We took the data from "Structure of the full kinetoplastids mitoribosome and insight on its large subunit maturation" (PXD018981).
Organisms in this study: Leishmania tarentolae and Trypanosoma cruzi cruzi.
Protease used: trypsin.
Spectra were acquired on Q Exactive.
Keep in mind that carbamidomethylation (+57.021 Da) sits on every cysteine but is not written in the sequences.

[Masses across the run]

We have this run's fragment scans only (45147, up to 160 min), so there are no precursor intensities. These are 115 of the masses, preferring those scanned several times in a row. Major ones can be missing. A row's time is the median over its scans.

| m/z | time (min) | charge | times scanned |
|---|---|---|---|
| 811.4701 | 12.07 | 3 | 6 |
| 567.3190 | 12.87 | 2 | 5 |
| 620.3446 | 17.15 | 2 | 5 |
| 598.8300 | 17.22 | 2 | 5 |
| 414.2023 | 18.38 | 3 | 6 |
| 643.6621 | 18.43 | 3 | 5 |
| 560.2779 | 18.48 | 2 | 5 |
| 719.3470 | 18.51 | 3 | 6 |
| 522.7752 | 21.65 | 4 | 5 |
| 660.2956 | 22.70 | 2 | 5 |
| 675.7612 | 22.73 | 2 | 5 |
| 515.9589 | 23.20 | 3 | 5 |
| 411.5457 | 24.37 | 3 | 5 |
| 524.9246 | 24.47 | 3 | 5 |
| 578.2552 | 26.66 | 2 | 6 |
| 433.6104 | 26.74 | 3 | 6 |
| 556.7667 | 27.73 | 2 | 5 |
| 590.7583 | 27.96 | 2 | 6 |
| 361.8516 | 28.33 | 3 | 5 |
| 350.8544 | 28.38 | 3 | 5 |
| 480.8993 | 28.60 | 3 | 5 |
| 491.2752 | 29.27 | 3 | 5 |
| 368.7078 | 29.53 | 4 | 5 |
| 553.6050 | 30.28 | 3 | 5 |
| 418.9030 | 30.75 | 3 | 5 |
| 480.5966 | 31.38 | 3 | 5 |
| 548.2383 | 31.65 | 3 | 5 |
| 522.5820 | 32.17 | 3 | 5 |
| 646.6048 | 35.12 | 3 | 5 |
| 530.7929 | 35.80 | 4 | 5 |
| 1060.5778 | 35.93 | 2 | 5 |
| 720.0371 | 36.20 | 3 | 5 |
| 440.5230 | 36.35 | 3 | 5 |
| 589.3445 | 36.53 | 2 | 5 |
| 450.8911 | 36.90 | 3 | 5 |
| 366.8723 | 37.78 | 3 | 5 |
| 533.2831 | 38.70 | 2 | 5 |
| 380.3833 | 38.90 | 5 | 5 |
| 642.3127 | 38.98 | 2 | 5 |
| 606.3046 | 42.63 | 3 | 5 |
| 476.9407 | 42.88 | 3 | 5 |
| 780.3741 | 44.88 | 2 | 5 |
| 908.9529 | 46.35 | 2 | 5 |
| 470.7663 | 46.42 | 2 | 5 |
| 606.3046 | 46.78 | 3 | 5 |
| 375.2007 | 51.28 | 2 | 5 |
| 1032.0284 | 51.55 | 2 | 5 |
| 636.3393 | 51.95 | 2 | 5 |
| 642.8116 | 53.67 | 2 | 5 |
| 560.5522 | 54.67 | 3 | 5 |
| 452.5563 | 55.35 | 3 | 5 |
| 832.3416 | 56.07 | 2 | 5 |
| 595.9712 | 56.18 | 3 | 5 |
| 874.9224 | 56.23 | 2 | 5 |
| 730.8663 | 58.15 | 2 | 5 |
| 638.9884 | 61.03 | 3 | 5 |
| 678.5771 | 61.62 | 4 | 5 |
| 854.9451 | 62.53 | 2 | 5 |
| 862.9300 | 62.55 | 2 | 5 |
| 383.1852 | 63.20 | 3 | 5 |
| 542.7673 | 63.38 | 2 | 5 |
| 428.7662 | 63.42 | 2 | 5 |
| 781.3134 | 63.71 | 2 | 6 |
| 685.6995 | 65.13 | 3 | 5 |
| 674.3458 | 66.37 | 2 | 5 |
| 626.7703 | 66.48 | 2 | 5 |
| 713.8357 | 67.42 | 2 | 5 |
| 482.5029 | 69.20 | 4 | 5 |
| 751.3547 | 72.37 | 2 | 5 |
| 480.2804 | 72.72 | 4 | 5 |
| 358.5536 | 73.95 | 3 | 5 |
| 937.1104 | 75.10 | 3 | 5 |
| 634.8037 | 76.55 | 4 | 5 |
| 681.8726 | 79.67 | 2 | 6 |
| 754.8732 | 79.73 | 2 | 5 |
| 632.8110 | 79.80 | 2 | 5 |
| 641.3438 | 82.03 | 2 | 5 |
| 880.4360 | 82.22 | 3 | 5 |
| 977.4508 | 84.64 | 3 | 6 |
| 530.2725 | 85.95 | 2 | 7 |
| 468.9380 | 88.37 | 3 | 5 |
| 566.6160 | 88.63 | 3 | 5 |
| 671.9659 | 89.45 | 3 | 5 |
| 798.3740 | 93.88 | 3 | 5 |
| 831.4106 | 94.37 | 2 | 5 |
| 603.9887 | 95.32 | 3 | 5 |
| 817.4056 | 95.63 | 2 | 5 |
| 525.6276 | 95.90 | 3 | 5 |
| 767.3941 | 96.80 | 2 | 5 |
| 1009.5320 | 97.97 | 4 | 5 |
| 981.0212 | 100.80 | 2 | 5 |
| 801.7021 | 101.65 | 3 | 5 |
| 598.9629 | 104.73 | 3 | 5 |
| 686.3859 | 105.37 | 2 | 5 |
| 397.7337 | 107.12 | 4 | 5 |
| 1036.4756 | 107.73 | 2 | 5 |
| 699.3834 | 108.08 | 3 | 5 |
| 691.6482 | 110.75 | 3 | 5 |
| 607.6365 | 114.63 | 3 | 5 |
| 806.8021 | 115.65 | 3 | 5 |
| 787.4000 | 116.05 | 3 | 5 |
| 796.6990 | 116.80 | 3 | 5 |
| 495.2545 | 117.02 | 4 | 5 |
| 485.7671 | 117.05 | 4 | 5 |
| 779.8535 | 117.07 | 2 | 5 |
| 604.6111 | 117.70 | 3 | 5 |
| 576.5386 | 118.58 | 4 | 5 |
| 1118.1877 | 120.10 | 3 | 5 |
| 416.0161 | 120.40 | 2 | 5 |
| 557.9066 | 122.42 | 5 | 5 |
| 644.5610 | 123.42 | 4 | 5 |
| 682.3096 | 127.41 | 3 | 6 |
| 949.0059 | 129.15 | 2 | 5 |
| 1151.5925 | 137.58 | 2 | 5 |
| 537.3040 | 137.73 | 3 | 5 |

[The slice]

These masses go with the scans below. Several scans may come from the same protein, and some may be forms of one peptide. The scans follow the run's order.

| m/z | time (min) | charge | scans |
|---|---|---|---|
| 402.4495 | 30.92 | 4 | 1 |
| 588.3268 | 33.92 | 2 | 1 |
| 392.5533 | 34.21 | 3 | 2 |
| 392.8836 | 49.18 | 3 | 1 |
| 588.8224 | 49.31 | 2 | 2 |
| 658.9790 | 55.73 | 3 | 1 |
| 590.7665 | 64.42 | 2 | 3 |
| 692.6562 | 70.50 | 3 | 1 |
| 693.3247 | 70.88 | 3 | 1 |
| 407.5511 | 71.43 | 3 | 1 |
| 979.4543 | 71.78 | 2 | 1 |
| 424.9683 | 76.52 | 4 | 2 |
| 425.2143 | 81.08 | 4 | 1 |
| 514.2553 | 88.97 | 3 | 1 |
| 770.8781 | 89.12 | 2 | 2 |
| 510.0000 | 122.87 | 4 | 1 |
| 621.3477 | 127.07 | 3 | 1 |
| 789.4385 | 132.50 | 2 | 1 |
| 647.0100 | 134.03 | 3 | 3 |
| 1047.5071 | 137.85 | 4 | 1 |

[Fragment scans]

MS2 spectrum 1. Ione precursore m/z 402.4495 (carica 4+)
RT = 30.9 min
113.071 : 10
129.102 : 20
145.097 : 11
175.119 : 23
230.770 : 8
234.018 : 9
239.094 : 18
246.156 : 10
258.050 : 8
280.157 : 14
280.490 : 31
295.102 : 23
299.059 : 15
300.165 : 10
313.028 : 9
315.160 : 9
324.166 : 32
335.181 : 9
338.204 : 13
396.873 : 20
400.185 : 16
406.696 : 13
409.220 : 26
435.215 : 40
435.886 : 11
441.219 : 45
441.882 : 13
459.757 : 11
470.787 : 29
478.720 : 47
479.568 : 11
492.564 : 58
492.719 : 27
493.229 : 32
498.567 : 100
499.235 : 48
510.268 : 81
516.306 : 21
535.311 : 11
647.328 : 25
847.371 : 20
Peak identities: y1 at 175.12; y2 at 246.16; y5-H2O^2 at 315.16; y5^2 at 324.17; b8-NH3^2 at 406.70; y3 at 409.22; y11^3 at 441.22; y13^3 at 498.57; y4 at 510.27; y5 at 647.33
Candidate: LGDDRKSGMHTYAR [98%]

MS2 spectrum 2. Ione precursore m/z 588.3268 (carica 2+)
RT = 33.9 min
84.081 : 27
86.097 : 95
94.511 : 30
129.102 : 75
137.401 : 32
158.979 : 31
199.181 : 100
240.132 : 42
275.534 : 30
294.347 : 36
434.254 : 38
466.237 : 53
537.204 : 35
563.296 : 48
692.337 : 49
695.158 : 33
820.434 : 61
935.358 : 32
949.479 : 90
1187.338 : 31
Peak identities: imm(K-NH3) at 84.08; imm(L/I) at 86.10; a2 at 199.18; y3 at 434.25; y7-H2O^2 at 466.24; y4 at 563.30; y5 at 692.34; y6 at 820.43; y7 at 949.48
Candidate: LLEKEEKMR [99%]

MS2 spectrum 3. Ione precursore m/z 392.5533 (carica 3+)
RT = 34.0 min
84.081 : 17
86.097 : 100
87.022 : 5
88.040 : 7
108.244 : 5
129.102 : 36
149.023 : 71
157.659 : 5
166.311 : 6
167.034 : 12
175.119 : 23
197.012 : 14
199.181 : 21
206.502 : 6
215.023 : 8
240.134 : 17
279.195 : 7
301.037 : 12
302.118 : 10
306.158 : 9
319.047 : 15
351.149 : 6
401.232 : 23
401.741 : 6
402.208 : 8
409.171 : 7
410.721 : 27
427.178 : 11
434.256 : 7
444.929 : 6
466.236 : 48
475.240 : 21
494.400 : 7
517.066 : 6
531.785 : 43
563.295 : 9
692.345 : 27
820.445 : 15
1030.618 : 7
Same neutral mass as scan 2, in a different charge state and at about the same time. Shared peaks include that scan's y3, y4, y5 and y6.
Peak identities: imm(K-NH3) at 84.08; imm(L/I) at 86.10; y1 at 175.12; a2 at 199.18; y2 at 306.16; y6-NH3^2 at 402.21; y6^2 at 410.72; y3 at 434.26; y7-H2O^2 at 466.24; y7^2 at 475.24; y8^2 at 531.79; y4 at 563.30; y5 at 692.35; y6 at 820.45
Candidate: LLEKEEKMR [99%]

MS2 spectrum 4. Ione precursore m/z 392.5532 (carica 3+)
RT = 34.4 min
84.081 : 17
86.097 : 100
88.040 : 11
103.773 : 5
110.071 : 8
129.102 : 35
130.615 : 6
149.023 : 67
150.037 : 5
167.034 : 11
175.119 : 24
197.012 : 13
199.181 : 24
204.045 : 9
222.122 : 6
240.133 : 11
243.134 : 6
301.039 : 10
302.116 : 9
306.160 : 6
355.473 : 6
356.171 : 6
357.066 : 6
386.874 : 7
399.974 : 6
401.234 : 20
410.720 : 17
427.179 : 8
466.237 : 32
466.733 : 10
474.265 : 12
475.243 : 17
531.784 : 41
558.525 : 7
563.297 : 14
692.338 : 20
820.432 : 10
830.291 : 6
Same precursor as scan 3 and at about the same time. The peaks in common include that scan's y1, y2, y4, y5, y6, y6^2, y7^2 and y8^2.
Peak identities: imm(K-NH3) at 84.08; imm(L/I) at 86.10; y1 at 175.12; a2 at 199.18; int. LE at 243.13; y2 at 306.16; p-NH3^3 at 386.87; y6^2 at 410.72; y7-H2O^2 at 466.24; y7-NH3^2 at 466.73; y7^2 at 475.24; y8^2 at 531.78; y4 at 563.30; y5 at 692.34; y6 at 820.43
Candidate: LLEKEEKMR [99%]

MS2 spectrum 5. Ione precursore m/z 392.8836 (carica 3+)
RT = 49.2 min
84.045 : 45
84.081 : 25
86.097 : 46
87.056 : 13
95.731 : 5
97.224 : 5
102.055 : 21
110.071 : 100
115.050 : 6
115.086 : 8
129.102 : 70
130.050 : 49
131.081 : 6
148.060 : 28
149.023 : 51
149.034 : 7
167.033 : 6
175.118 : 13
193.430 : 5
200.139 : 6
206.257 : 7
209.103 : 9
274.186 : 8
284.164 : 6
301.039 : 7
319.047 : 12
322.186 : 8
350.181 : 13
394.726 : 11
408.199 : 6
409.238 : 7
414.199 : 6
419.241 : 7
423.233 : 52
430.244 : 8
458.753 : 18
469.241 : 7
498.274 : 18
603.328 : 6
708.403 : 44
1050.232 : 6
Peak identities: imm(E-H2O) at 84.05; imm(K-NH3) at 84.08; imm(L/I) at 86.10; a2 at 87.06; imm(E) at 102.06; imm(H) at 110.07; b2 at 115.05; y1-H2O at 130.05; y1 at 148.06; int. AK at 200.14; int. HA at 209.10; int. IHA at 322.19; int. PIHA at 419.24; b9^2 at 423.23; b10^2 at 458.75; y4 at 469.24; int. PSPIHA at 603.33; b8 at 708.40
Candidate: GGAKPSPIHALE [99%]

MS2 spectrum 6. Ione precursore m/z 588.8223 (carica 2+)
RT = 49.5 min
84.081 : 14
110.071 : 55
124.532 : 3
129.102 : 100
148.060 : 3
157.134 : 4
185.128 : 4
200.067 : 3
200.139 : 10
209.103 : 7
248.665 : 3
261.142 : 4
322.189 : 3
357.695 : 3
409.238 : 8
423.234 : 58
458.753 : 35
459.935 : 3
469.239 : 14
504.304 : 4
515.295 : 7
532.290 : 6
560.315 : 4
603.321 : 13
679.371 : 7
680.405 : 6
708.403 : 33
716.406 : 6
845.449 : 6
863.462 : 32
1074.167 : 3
Same neutral mass as scan 5, at another charge and at about the same time. Recurring here: that scan's b8, b9^2, b10^2, y1 and y4.
Peak identities: imm(K-NH3) at 84.08; imm(H) at 110.07; y1 at 148.06; int. AL-CO at 157.13; int. AL at 185.13; int. AK at 200.14; int. HA at 209.10; y2 at 261.14; int. IHA at 322.19; b9^2 at 423.23; b10^2 at 458.75; y4 at 469.24; b11^2 at 515.30; int. PSPIH at 532.29; y11^2 at 560.32; int. PSPIHA at 603.32; y6 at 679.37; a8 at 680.41; b8 at 708.40; y8 at 863.46
Candidate: GGAKPSPIHALE [99%]

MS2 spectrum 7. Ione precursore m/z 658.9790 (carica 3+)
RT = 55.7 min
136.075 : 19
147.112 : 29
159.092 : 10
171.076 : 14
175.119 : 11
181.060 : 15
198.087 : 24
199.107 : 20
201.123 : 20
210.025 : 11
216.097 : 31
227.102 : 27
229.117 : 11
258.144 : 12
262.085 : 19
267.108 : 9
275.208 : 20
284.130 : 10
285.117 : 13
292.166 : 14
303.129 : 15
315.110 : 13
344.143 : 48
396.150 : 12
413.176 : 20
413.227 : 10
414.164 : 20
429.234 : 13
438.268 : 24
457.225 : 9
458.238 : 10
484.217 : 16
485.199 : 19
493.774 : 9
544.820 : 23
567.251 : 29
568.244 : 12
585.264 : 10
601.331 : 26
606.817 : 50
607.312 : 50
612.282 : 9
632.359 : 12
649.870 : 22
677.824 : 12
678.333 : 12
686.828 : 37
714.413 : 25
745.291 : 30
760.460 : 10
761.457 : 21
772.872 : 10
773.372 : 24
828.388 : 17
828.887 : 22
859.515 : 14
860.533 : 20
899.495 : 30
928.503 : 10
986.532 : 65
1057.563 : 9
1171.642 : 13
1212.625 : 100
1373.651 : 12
Peak identities: imm(Y) at 136.08; y1 at 147.11; b2-H2O at 198.09; int. PE-CO at 199.11; b2 at 216.10; int. PE at 227.10; int. TC at 262.09; y2 at 275.21; b3-H2O at 285.12; int. YK at 292.17; b3 at 303.13; b4-H2O at 413.18; y6-NH3^2 at 413.23; b4-NH3 at 414.16; y3 at 438.27; b5-H2O at 484.22; b5-NH3 at 485.20; y8^2 at 493.77; b6-H2O at 585.26; y4 at 601.33; y10^2 at 606.82; y11-H2O^2 at 677.82; y11^2 at 686.83; y5 at 714.41; b7-H2O at 745.29; y13^2 at 772.87; y14-NH3^2 at 828.39; y14-NH3^2 M+1 at 828.89; y7 at 899.50; y8 at 986.53; y10 at 1212.63
Candidate: QSSQATCPESGQLYYKK [99%]

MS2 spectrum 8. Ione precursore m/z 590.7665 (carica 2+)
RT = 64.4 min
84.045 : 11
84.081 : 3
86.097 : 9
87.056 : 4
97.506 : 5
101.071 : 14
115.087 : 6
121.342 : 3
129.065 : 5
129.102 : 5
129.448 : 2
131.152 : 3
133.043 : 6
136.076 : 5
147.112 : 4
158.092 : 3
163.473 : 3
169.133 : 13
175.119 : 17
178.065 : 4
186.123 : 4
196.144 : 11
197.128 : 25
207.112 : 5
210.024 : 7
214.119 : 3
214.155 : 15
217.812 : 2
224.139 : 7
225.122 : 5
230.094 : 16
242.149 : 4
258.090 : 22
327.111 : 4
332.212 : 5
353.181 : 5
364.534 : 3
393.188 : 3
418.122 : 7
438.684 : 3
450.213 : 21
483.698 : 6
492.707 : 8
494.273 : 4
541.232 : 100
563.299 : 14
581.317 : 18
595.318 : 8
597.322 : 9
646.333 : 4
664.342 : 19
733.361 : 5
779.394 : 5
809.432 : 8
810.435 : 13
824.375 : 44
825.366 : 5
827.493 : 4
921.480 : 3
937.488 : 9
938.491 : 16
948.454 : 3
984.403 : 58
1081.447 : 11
Peak identities: imm(L/I) at 86.10; imm(C(cam)) at 133.04; y1-NH3 at 158.09; a2 at 169.13; y1 at 175.12; b2 at 197.13; int. PC-CO at 230.09; int. PC at 258.09; y3 at 393.19; int. PCC at 418.12; y4 at 450.21; y8-H2O^2 at 483.70; y8^2 at 492.71; y9^2 at 541.23; y5 at 563.30; y6-H2O at 646.33; y6 at 664.34; y7 at 824.38; y8 at 984.40; y9 at 1081.45
Candidate: VPCCTLGSMR [99%]

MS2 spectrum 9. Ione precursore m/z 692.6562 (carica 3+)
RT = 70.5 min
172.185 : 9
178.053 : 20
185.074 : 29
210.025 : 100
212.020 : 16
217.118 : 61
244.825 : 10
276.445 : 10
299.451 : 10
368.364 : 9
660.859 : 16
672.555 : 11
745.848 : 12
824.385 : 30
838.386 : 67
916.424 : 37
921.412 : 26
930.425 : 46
Peak identities: y2 at 217.12; b11^2 at 745.85; b13^2 at 838.39; b15-H2O^2 at 921.41; b15^2 at 930.43
Candidate: RWQERDDFQQTGQPSPT [60%]; something else [40%]

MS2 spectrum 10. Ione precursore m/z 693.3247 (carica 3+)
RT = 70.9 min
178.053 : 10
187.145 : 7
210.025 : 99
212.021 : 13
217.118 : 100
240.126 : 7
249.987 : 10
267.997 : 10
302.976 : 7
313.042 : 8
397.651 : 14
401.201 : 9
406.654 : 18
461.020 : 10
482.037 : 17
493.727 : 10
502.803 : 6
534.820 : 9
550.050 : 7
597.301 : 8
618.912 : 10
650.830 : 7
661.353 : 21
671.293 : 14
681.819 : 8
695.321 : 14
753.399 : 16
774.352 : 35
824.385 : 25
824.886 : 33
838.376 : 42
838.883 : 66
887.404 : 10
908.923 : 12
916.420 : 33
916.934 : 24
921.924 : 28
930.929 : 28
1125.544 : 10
Peak identities: y2 at 217.12; y4 at 401.20; b7^2 at 493.73; b10^2 at 695.32; b12^2 at 774.35; b13^2 at 838.38; b13^2 M+1 at 838.88; b15-NH3^2 at 921.92
Candidate: RWQERDDFQQTGQPSPT selected as M+2 [90%]

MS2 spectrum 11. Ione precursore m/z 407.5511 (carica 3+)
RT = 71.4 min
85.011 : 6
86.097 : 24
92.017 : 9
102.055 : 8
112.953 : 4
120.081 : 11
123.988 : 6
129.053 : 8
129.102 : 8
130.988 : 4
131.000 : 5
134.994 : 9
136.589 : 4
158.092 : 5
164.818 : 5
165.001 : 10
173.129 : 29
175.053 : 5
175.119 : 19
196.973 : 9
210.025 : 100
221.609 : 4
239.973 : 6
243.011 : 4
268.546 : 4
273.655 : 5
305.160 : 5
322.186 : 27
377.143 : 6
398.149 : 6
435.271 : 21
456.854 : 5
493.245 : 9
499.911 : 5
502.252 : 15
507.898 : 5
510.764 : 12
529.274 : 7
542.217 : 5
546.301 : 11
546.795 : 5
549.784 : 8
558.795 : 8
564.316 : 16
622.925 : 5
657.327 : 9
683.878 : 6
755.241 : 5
Peak identities: imm(L/I) at 86.10; imm(E) at 102.06; imm(F) at 120.08; y1-NH3 at 158.09; a2 at 173.13; y1 at 175.12; y4-H2O^2 at 273.66; y2-NH3 at 305.16; y2 at 322.19; y3 at 435.27; y8-NH3^2 at 502.25; y8^2 at 510.76; b5 at 529.27; y4-H2O at 546.30; y9-NH3^2 at 558.80; y4 at 564.32; b6 at 657.33
Candidate: SLRDGQELFR [99%]

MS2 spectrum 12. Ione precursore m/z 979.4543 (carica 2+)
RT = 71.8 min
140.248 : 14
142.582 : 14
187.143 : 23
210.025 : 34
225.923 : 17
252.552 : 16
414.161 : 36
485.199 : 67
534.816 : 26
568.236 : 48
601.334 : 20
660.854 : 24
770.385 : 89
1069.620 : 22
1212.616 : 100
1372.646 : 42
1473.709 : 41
Peak identities: b4 at 414.16; b5 at 485.20; b6-H2O at 568.24; y4 at 601.33; y10 at 1212.62; y11 at 1372.65; y12 at 1473.71
Candidate: (pyro)-QSSQATCPESGQLYYKK [90%]

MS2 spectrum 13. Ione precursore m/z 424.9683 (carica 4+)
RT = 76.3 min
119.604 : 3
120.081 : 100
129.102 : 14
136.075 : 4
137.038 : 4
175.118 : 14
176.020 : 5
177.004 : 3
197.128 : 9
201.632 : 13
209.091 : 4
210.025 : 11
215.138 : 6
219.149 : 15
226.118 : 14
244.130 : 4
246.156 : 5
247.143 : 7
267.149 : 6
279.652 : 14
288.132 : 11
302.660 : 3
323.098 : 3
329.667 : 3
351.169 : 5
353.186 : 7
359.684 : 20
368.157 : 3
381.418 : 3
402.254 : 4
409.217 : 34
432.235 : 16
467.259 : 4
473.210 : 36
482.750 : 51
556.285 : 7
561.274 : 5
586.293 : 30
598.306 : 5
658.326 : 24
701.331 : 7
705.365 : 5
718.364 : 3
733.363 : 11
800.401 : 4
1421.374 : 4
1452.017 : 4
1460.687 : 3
Peak identities: imm(F) at 120.08; y1 at 175.12; y3^2 at 201.63; int. FV-CO at 219.15; int. FV at 247.14; y5^2 at 302.66; y6-NH3^2 at 351.17; y6^2 at 359.68; y3 at 402.25; y7^2 at 409.22; b5 at 473.21; y8^2 at 482.75; y9^2 at 556.29; b6 at 586.29; y6-NH3 at 701.33; a7 at 705.37; y6 at 718.36; b7 at 733.36; y7-NH3 at 800.40
Candidate: SGRGDLFFVNSDARR [99%]

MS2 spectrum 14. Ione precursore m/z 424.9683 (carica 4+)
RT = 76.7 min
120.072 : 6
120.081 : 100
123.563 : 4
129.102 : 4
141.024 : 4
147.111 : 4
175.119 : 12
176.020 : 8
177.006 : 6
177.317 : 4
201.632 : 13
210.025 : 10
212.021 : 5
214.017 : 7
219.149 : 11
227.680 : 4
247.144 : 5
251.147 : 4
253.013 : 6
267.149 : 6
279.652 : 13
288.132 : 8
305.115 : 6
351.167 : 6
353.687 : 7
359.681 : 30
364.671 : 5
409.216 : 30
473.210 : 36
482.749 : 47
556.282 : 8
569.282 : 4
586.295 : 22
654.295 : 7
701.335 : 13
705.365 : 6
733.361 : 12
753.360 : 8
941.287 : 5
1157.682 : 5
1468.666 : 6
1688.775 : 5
The same precursor as scan 13 and at about the same time. Shared peaks include scan 13's b6, b7, y1, y3^2, y6^2, y7^2, y8^2 and y9^2.
Peak identities: imm(F) at 120.08; y1 at 175.12; y3^2 at 201.63; int. FV-CO at 219.15; int. FV at 247.14; y6-NH3^2 at 351.17; y6^2 at 359.68; y7^2 at 409.22; b5 at 473.21; y8^2 at 482.75; y9^2 at 556.28; b6 at 586.30; y6-NH3 at 701.34; a7 at 705.37; b7 at 733.36; b14-NH3^2 at 753.36
Candidate: SGRGDLFFVNSDARR [99%]

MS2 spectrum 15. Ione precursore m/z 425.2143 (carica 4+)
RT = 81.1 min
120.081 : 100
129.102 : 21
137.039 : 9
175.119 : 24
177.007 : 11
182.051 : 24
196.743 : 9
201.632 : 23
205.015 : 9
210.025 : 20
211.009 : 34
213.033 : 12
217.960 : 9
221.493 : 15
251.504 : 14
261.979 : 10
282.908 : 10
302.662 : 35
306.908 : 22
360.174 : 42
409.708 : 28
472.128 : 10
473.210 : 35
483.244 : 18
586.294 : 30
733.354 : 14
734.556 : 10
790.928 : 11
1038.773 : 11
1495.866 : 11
Relative to scan 13, the neutral mass is about 0.98 Da heavier. Recurring here: scan 13's b5, b6, b7, y1, y3^2 and y5^2. Moved by the same mass, divided by the ion's charge: that scan's y6^2 to 360.17, y7^2 to 409.71, y8^2 to 483.24.
Peak identities: imm(F) at 120.08; y1 at 175.12; y3^2 at 201.63; y5^2 at 302.66; y6^2 at 360.17; y7^2 at 409.71; b5 at 473.21; y8^2 at 483.24; b6 at 586.29; b7 at 733.35
Candidate: SGRGDLFFVN(deam)SDARR [99%]

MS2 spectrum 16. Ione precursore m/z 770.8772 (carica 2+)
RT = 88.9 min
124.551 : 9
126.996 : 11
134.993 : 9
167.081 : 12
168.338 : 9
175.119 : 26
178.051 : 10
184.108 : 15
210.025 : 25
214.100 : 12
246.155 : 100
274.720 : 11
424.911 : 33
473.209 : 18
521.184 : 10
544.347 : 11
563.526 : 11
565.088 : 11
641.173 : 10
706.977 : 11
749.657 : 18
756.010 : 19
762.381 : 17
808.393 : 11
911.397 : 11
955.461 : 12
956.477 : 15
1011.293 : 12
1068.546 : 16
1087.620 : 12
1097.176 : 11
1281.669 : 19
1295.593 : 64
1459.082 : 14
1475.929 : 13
Relative to scan 13, the neutral mass is about 156.10 Da lighter. Recurring here: that scan's b5 and y1. Shifted by that mass: that scan's y3 to 246.16 (y2 here).
Peak identities: y1 at 175.12; y2 at 246.16; b5 at 473.21; y7 at 808.39; y8 at 955.46; y9 at 1068.55; b12 at 1295.59
Candidate: SGRGDLFFVNSDAR [90%]

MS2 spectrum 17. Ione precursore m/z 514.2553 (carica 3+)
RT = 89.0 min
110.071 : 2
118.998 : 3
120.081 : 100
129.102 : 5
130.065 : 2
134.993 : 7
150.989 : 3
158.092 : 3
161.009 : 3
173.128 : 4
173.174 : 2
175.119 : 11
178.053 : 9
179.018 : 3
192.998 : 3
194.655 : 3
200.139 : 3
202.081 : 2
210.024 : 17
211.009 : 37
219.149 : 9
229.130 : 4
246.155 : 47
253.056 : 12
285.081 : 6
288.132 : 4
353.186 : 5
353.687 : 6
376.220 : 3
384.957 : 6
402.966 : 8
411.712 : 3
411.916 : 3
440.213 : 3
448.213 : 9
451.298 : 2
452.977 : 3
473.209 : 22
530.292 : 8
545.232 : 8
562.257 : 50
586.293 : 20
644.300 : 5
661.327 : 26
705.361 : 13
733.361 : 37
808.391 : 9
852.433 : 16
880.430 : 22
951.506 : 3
Same neutral mass as scan 16, at another charge and at about the same time. The peaks in common include scan 16's b5, y1, y2 and y7.
Peak identities: imm(F) at 120.08; y1-NH3 at 158.09; y1 at 175.12; int. NS at 202.08; y2-NH3 at 229.13; y2 at 246.16; y4 at 448.21; b5 at 473.21; y5-NH3 at 545.23; y5 at 562.26; b6 at 586.29; y6-NH3 at 644.30; y6 at 661.33; a7 at 705.36; b7 at 733.36; y7 at 808.39; a8 at 852.43; b8 at 880.43
Candidate: SGRGDLFFVNSDAR [99%]

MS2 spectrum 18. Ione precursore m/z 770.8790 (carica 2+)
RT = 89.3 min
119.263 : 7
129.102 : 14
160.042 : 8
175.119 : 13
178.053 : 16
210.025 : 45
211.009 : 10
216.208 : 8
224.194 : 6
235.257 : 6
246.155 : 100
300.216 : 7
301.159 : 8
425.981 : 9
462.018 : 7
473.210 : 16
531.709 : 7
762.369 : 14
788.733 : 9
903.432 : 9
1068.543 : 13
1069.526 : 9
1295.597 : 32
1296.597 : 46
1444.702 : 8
The same neutral mass as scan 17, at another charge and at about the same time. The peaks in common include scan 17's b5, y1 and y2.
Peak identities: y1 at 175.12; y2 at 246.16; b3 at 301.16; b5 at 473.21; p-NH3^2 at 762.37; y9 at 1068.54; b12 at 1295.60; b12 M+1 at 1296.60
Candidate: SGRGDLFFVNSDAR [90%]

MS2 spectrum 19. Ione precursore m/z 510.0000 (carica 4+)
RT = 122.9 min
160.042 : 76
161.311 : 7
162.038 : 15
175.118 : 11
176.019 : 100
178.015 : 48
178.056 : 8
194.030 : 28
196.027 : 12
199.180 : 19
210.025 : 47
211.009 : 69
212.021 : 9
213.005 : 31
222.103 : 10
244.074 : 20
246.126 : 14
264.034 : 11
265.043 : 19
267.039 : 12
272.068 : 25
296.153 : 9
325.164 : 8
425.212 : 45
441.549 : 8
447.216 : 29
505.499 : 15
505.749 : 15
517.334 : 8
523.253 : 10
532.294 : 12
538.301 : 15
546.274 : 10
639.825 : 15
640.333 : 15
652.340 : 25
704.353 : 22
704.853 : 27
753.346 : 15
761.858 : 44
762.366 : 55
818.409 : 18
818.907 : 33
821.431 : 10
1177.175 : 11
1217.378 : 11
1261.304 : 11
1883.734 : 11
Peak identities: y1 at 175.12; b2-NH3 at 272.07; y3 at 425.21; p-H2O^4 at 505.50; p-NH3^4 at 505.75; y4 at 538.30; y9^2 at 639.83; y5 at 652.34; y10^2 at 704.35; y10^2 M+1 at 704.85; y11-NH3^2 at 753.35; y11^2 at 761.86; y11^2 M+1 at 762.37; y12^2 at 818.41; y12^2 M+1 at 818.91
Candidate: QCLLDEFRWHNISYR [99%]

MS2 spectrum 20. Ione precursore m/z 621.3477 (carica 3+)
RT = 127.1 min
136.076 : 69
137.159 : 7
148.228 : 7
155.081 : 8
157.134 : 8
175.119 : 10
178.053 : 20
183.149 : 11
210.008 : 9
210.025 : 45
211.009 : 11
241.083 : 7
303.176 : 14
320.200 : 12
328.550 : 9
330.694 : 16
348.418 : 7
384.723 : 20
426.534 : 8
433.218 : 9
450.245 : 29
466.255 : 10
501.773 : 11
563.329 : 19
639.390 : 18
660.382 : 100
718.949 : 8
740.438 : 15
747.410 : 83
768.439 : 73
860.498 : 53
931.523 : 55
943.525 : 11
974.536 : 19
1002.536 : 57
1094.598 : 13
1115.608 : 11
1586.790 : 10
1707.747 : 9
Peak identities: imm(Y) at 136.08; y1 at 175.12; y3 at 303.18; b5^2 at 320.20; y6^2 at 330.69; b6^2 at 384.72; y4-NH3 at 433.22; y4 at 450.25; b7^2 at 466.26; b8^2 at 501.77; y5 at 563.33; b5 at 639.39; y6 at 660.38; a6 at 740.44; y7 at 747.41; b6 at 768.44; y8 at 860.50; y9 at 931.52; a8 at 974.54; b8 at 1002.54; y10 at 1094.60; b9 at 1115.61
Candidate: QRILQEYALSPLFGAR [99%]

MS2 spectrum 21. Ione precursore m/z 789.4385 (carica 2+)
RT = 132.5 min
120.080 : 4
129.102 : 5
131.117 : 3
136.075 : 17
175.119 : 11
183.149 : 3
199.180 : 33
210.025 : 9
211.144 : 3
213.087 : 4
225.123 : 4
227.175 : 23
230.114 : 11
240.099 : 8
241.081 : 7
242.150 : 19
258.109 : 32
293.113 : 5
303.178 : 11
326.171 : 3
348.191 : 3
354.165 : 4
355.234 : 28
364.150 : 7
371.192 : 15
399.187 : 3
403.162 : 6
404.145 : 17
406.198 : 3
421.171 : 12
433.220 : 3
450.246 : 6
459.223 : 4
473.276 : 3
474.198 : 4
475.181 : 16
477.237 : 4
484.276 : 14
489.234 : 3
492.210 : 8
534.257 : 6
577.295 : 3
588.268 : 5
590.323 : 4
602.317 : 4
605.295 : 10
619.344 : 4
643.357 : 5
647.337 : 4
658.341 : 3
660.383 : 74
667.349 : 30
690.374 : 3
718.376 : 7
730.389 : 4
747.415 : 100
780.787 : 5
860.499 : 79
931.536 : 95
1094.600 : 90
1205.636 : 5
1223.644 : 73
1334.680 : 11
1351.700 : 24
Compared with scan 20, the neutral mass is about 284.16 Da lighter. The peaks in common include that scan's y1, y3, y4, y6, y7, y8, y9 and y10. Shifted by that mass: that scan's b5 to 355.23 (b3 here), b6 to 484.28 (b4 here), b8 to 718.38 (b6 here).
Peak identities: imm(F) at 120.08; imm(Y) at 136.08; y1 at 175.12; int. PL-CO at 183.15; a2 at 199.18; int. PL at 211.14; b2 at 227.18; int. QE-CO at 230.11; int. QE-H2O at 240.10; int. LQ at 242.15; int. QE at 258.11; int. EY at 293.11; y3 at 303.18; int. YAL at 348.19; b3 at 355.23; int. EYA at 364.15; int. LQE at 371.19; int. QEY-H2O at 403.16; int. QEY at 421.17; y4-NH3 at 433.22; y4 at 450.25; int. EYAL at 477.24; b4 at 484.28; int. QEYA at 492.21; int. LQEY at 534.26; a5 at 619.34; y6-NH3 at 643.36; b5 at 647.34; y6 at 660.38; y12-H2O^2 at 667.35; b6 at 718.38; y7-NH3 at 730.39; y7 at 747.42; y8 at 860.50; y9 at 931.54; y10 at 1094.60; y11-H2O at 1205.64; y11 at 1223.64; y12-NH3 at 1334.68; y12 at 1351.70
Candidate: ILQEYALSPLFGAR [99%]

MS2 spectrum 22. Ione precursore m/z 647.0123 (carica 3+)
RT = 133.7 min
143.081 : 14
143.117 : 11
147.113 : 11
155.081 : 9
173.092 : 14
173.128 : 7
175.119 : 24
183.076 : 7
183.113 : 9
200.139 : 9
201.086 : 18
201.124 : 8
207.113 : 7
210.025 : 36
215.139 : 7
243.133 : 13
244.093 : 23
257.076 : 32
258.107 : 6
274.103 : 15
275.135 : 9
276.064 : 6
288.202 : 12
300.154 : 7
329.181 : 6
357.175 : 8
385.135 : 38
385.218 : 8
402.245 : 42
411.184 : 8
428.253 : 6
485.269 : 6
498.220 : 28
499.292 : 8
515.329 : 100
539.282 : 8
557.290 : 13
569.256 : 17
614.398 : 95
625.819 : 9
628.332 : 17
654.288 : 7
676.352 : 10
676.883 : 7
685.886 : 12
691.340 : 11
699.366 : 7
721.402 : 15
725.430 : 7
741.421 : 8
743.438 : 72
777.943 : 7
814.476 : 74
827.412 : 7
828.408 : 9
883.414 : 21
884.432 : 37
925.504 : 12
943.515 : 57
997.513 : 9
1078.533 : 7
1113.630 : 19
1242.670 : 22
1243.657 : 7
Peak identities: -
Candidate: no peptide assigned

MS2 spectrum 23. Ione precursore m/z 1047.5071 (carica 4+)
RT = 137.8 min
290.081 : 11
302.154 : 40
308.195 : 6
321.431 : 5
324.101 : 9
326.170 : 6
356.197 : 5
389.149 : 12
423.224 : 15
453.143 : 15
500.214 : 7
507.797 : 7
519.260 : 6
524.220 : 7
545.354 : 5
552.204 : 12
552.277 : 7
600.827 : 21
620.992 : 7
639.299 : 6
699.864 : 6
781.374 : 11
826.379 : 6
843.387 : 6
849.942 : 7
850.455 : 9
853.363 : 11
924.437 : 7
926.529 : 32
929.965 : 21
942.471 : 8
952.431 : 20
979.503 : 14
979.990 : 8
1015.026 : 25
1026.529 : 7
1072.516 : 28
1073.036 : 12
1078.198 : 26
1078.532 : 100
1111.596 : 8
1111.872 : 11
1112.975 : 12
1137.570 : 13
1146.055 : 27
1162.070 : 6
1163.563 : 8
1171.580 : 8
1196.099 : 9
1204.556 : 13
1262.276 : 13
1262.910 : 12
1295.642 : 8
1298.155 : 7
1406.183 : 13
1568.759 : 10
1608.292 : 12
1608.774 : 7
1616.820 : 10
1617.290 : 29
Peak identities: b3 at 302.15; int. PPL at 308.20; int. EVP at 326.17; int. CEV at 389.15; int. EVPP at 423.22; int. YCE at 453.14; y8^2 at 507.80; y10^2 at 600.83; int. PPLDES at 639.30; y15^2 at 849.94; b7 at 853.36; a8 at 924.44; y16^2 at 929.97; b8 at 952.43; y17^2 at 979.50; y18^2 at 1015.03; y19^2 at 1072.52; y29^3 at 1078.20; y29^3 M+1 at 1078.53; y9-H2O at 1111.60; y20-NH3^2 at 1137.57; y20^2 at 1146.06; y29-NH3^2 at 1608.29; y29^2 at 1616.82
Candidate: MGIVYCEVPPLDESGFVFDAVCGVNIDADEAERVVRR selected as M+3 [90%]

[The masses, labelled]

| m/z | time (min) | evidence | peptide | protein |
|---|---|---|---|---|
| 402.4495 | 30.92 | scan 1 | LGDDRKSGMHTYAR | Uncharacterized protein (A0A2V2WPM4) |
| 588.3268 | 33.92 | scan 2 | LLEKEEKMR | Uncharacterized protein (A0A2V2WZ39) |
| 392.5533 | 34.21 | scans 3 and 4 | LLEKEEKMR | Uncharacterized protein (A0A2V2WZ39) |
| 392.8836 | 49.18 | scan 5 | GGAKPSPIHALE | Uncharacterized protein (A0A2V2WZ39) |
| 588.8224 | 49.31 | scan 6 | GGAKPSPIHALE | Uncharacterized protein (A0A2V2WZ39) |
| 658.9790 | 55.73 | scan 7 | QSSQATCPESGQLYYKK | Uncharacterized protein (A0A2V2WZ39) |
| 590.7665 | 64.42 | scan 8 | VPCCTLGSMR | Uncharacterized protein (A0A2V2WPM4) |
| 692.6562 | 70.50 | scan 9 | RWQERDDFQQTGQPSPT (uncertain) | Uncharacterized protein (A0A2V2WPM4), if the peptide is right |
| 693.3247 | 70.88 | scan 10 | RWQERDDFQQTGQPSPT selected as M+2 | Uncharacterized protein (A0A2V2WPM4) |
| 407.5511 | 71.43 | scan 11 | SLRDGQELFR | Uncharacterized protein (A0A2V2WZ39) |
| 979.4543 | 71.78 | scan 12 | (pyro)-QSSQATCPESGQLYYKK | Uncharacterized protein (A0A2V2WZ39) |
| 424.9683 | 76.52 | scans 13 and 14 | SGRGDLFFVNSDARR | Uncharacterized protein (A0A2V2WZ39) |
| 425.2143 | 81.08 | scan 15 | SGRGDLFFVN(deam)SDARR | Uncharacterized protein (A0A2V2WZ39) |
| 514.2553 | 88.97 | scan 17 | SGRGDLFFVNSDAR | Uncharacterized protein (A0A2V2WZ39) |
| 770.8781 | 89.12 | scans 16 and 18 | SGRGDLFFVNSDAR | Uncharacterized protein (A0A2V2WZ39) |
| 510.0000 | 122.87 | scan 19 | QCLLDEFRWHNISYR | Uncharacterized protein (A0A2V2WZ39) |
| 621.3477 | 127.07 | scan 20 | QRILQEYALSPLFGAR | Uncharacterized protein (A0A2V2WPM4) |
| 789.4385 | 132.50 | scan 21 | ILQEYALSPLFGAR | Uncharacterized protein (A0A2V2WPM4) |
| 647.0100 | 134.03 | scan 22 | unknown | - |
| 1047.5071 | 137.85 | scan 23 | MGIVYCEVPPLDESGFVFDAVCGVNIDADEAERVVRR selected as M+3 | Uncharacterized protein (A0A2V2WPM4) |

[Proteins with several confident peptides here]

- Scans 1, 8, 10, 20, 21 and 23: 6 peptides of Uncharacterized protein (C3747_69g189, A0A2V2WPM4, Trypanosoma cruzi). These scans cover residues 74-99, 150-163 and 233-285 of its 285 residues. Scan 9 may belong here too.
- Scans 2, 3, 4, 5, 6, 7, 11, 12, 13, 14, 15, 16, 17, 18 and 19: 7 peptides of Uncharacterized protein (C3747_40g242, A0A2V2WZ39, Trypanosoma cruzi). These scans cover residues 41-55, 69-85, 154-163, 292-315 and 329-340 of its 340 residues.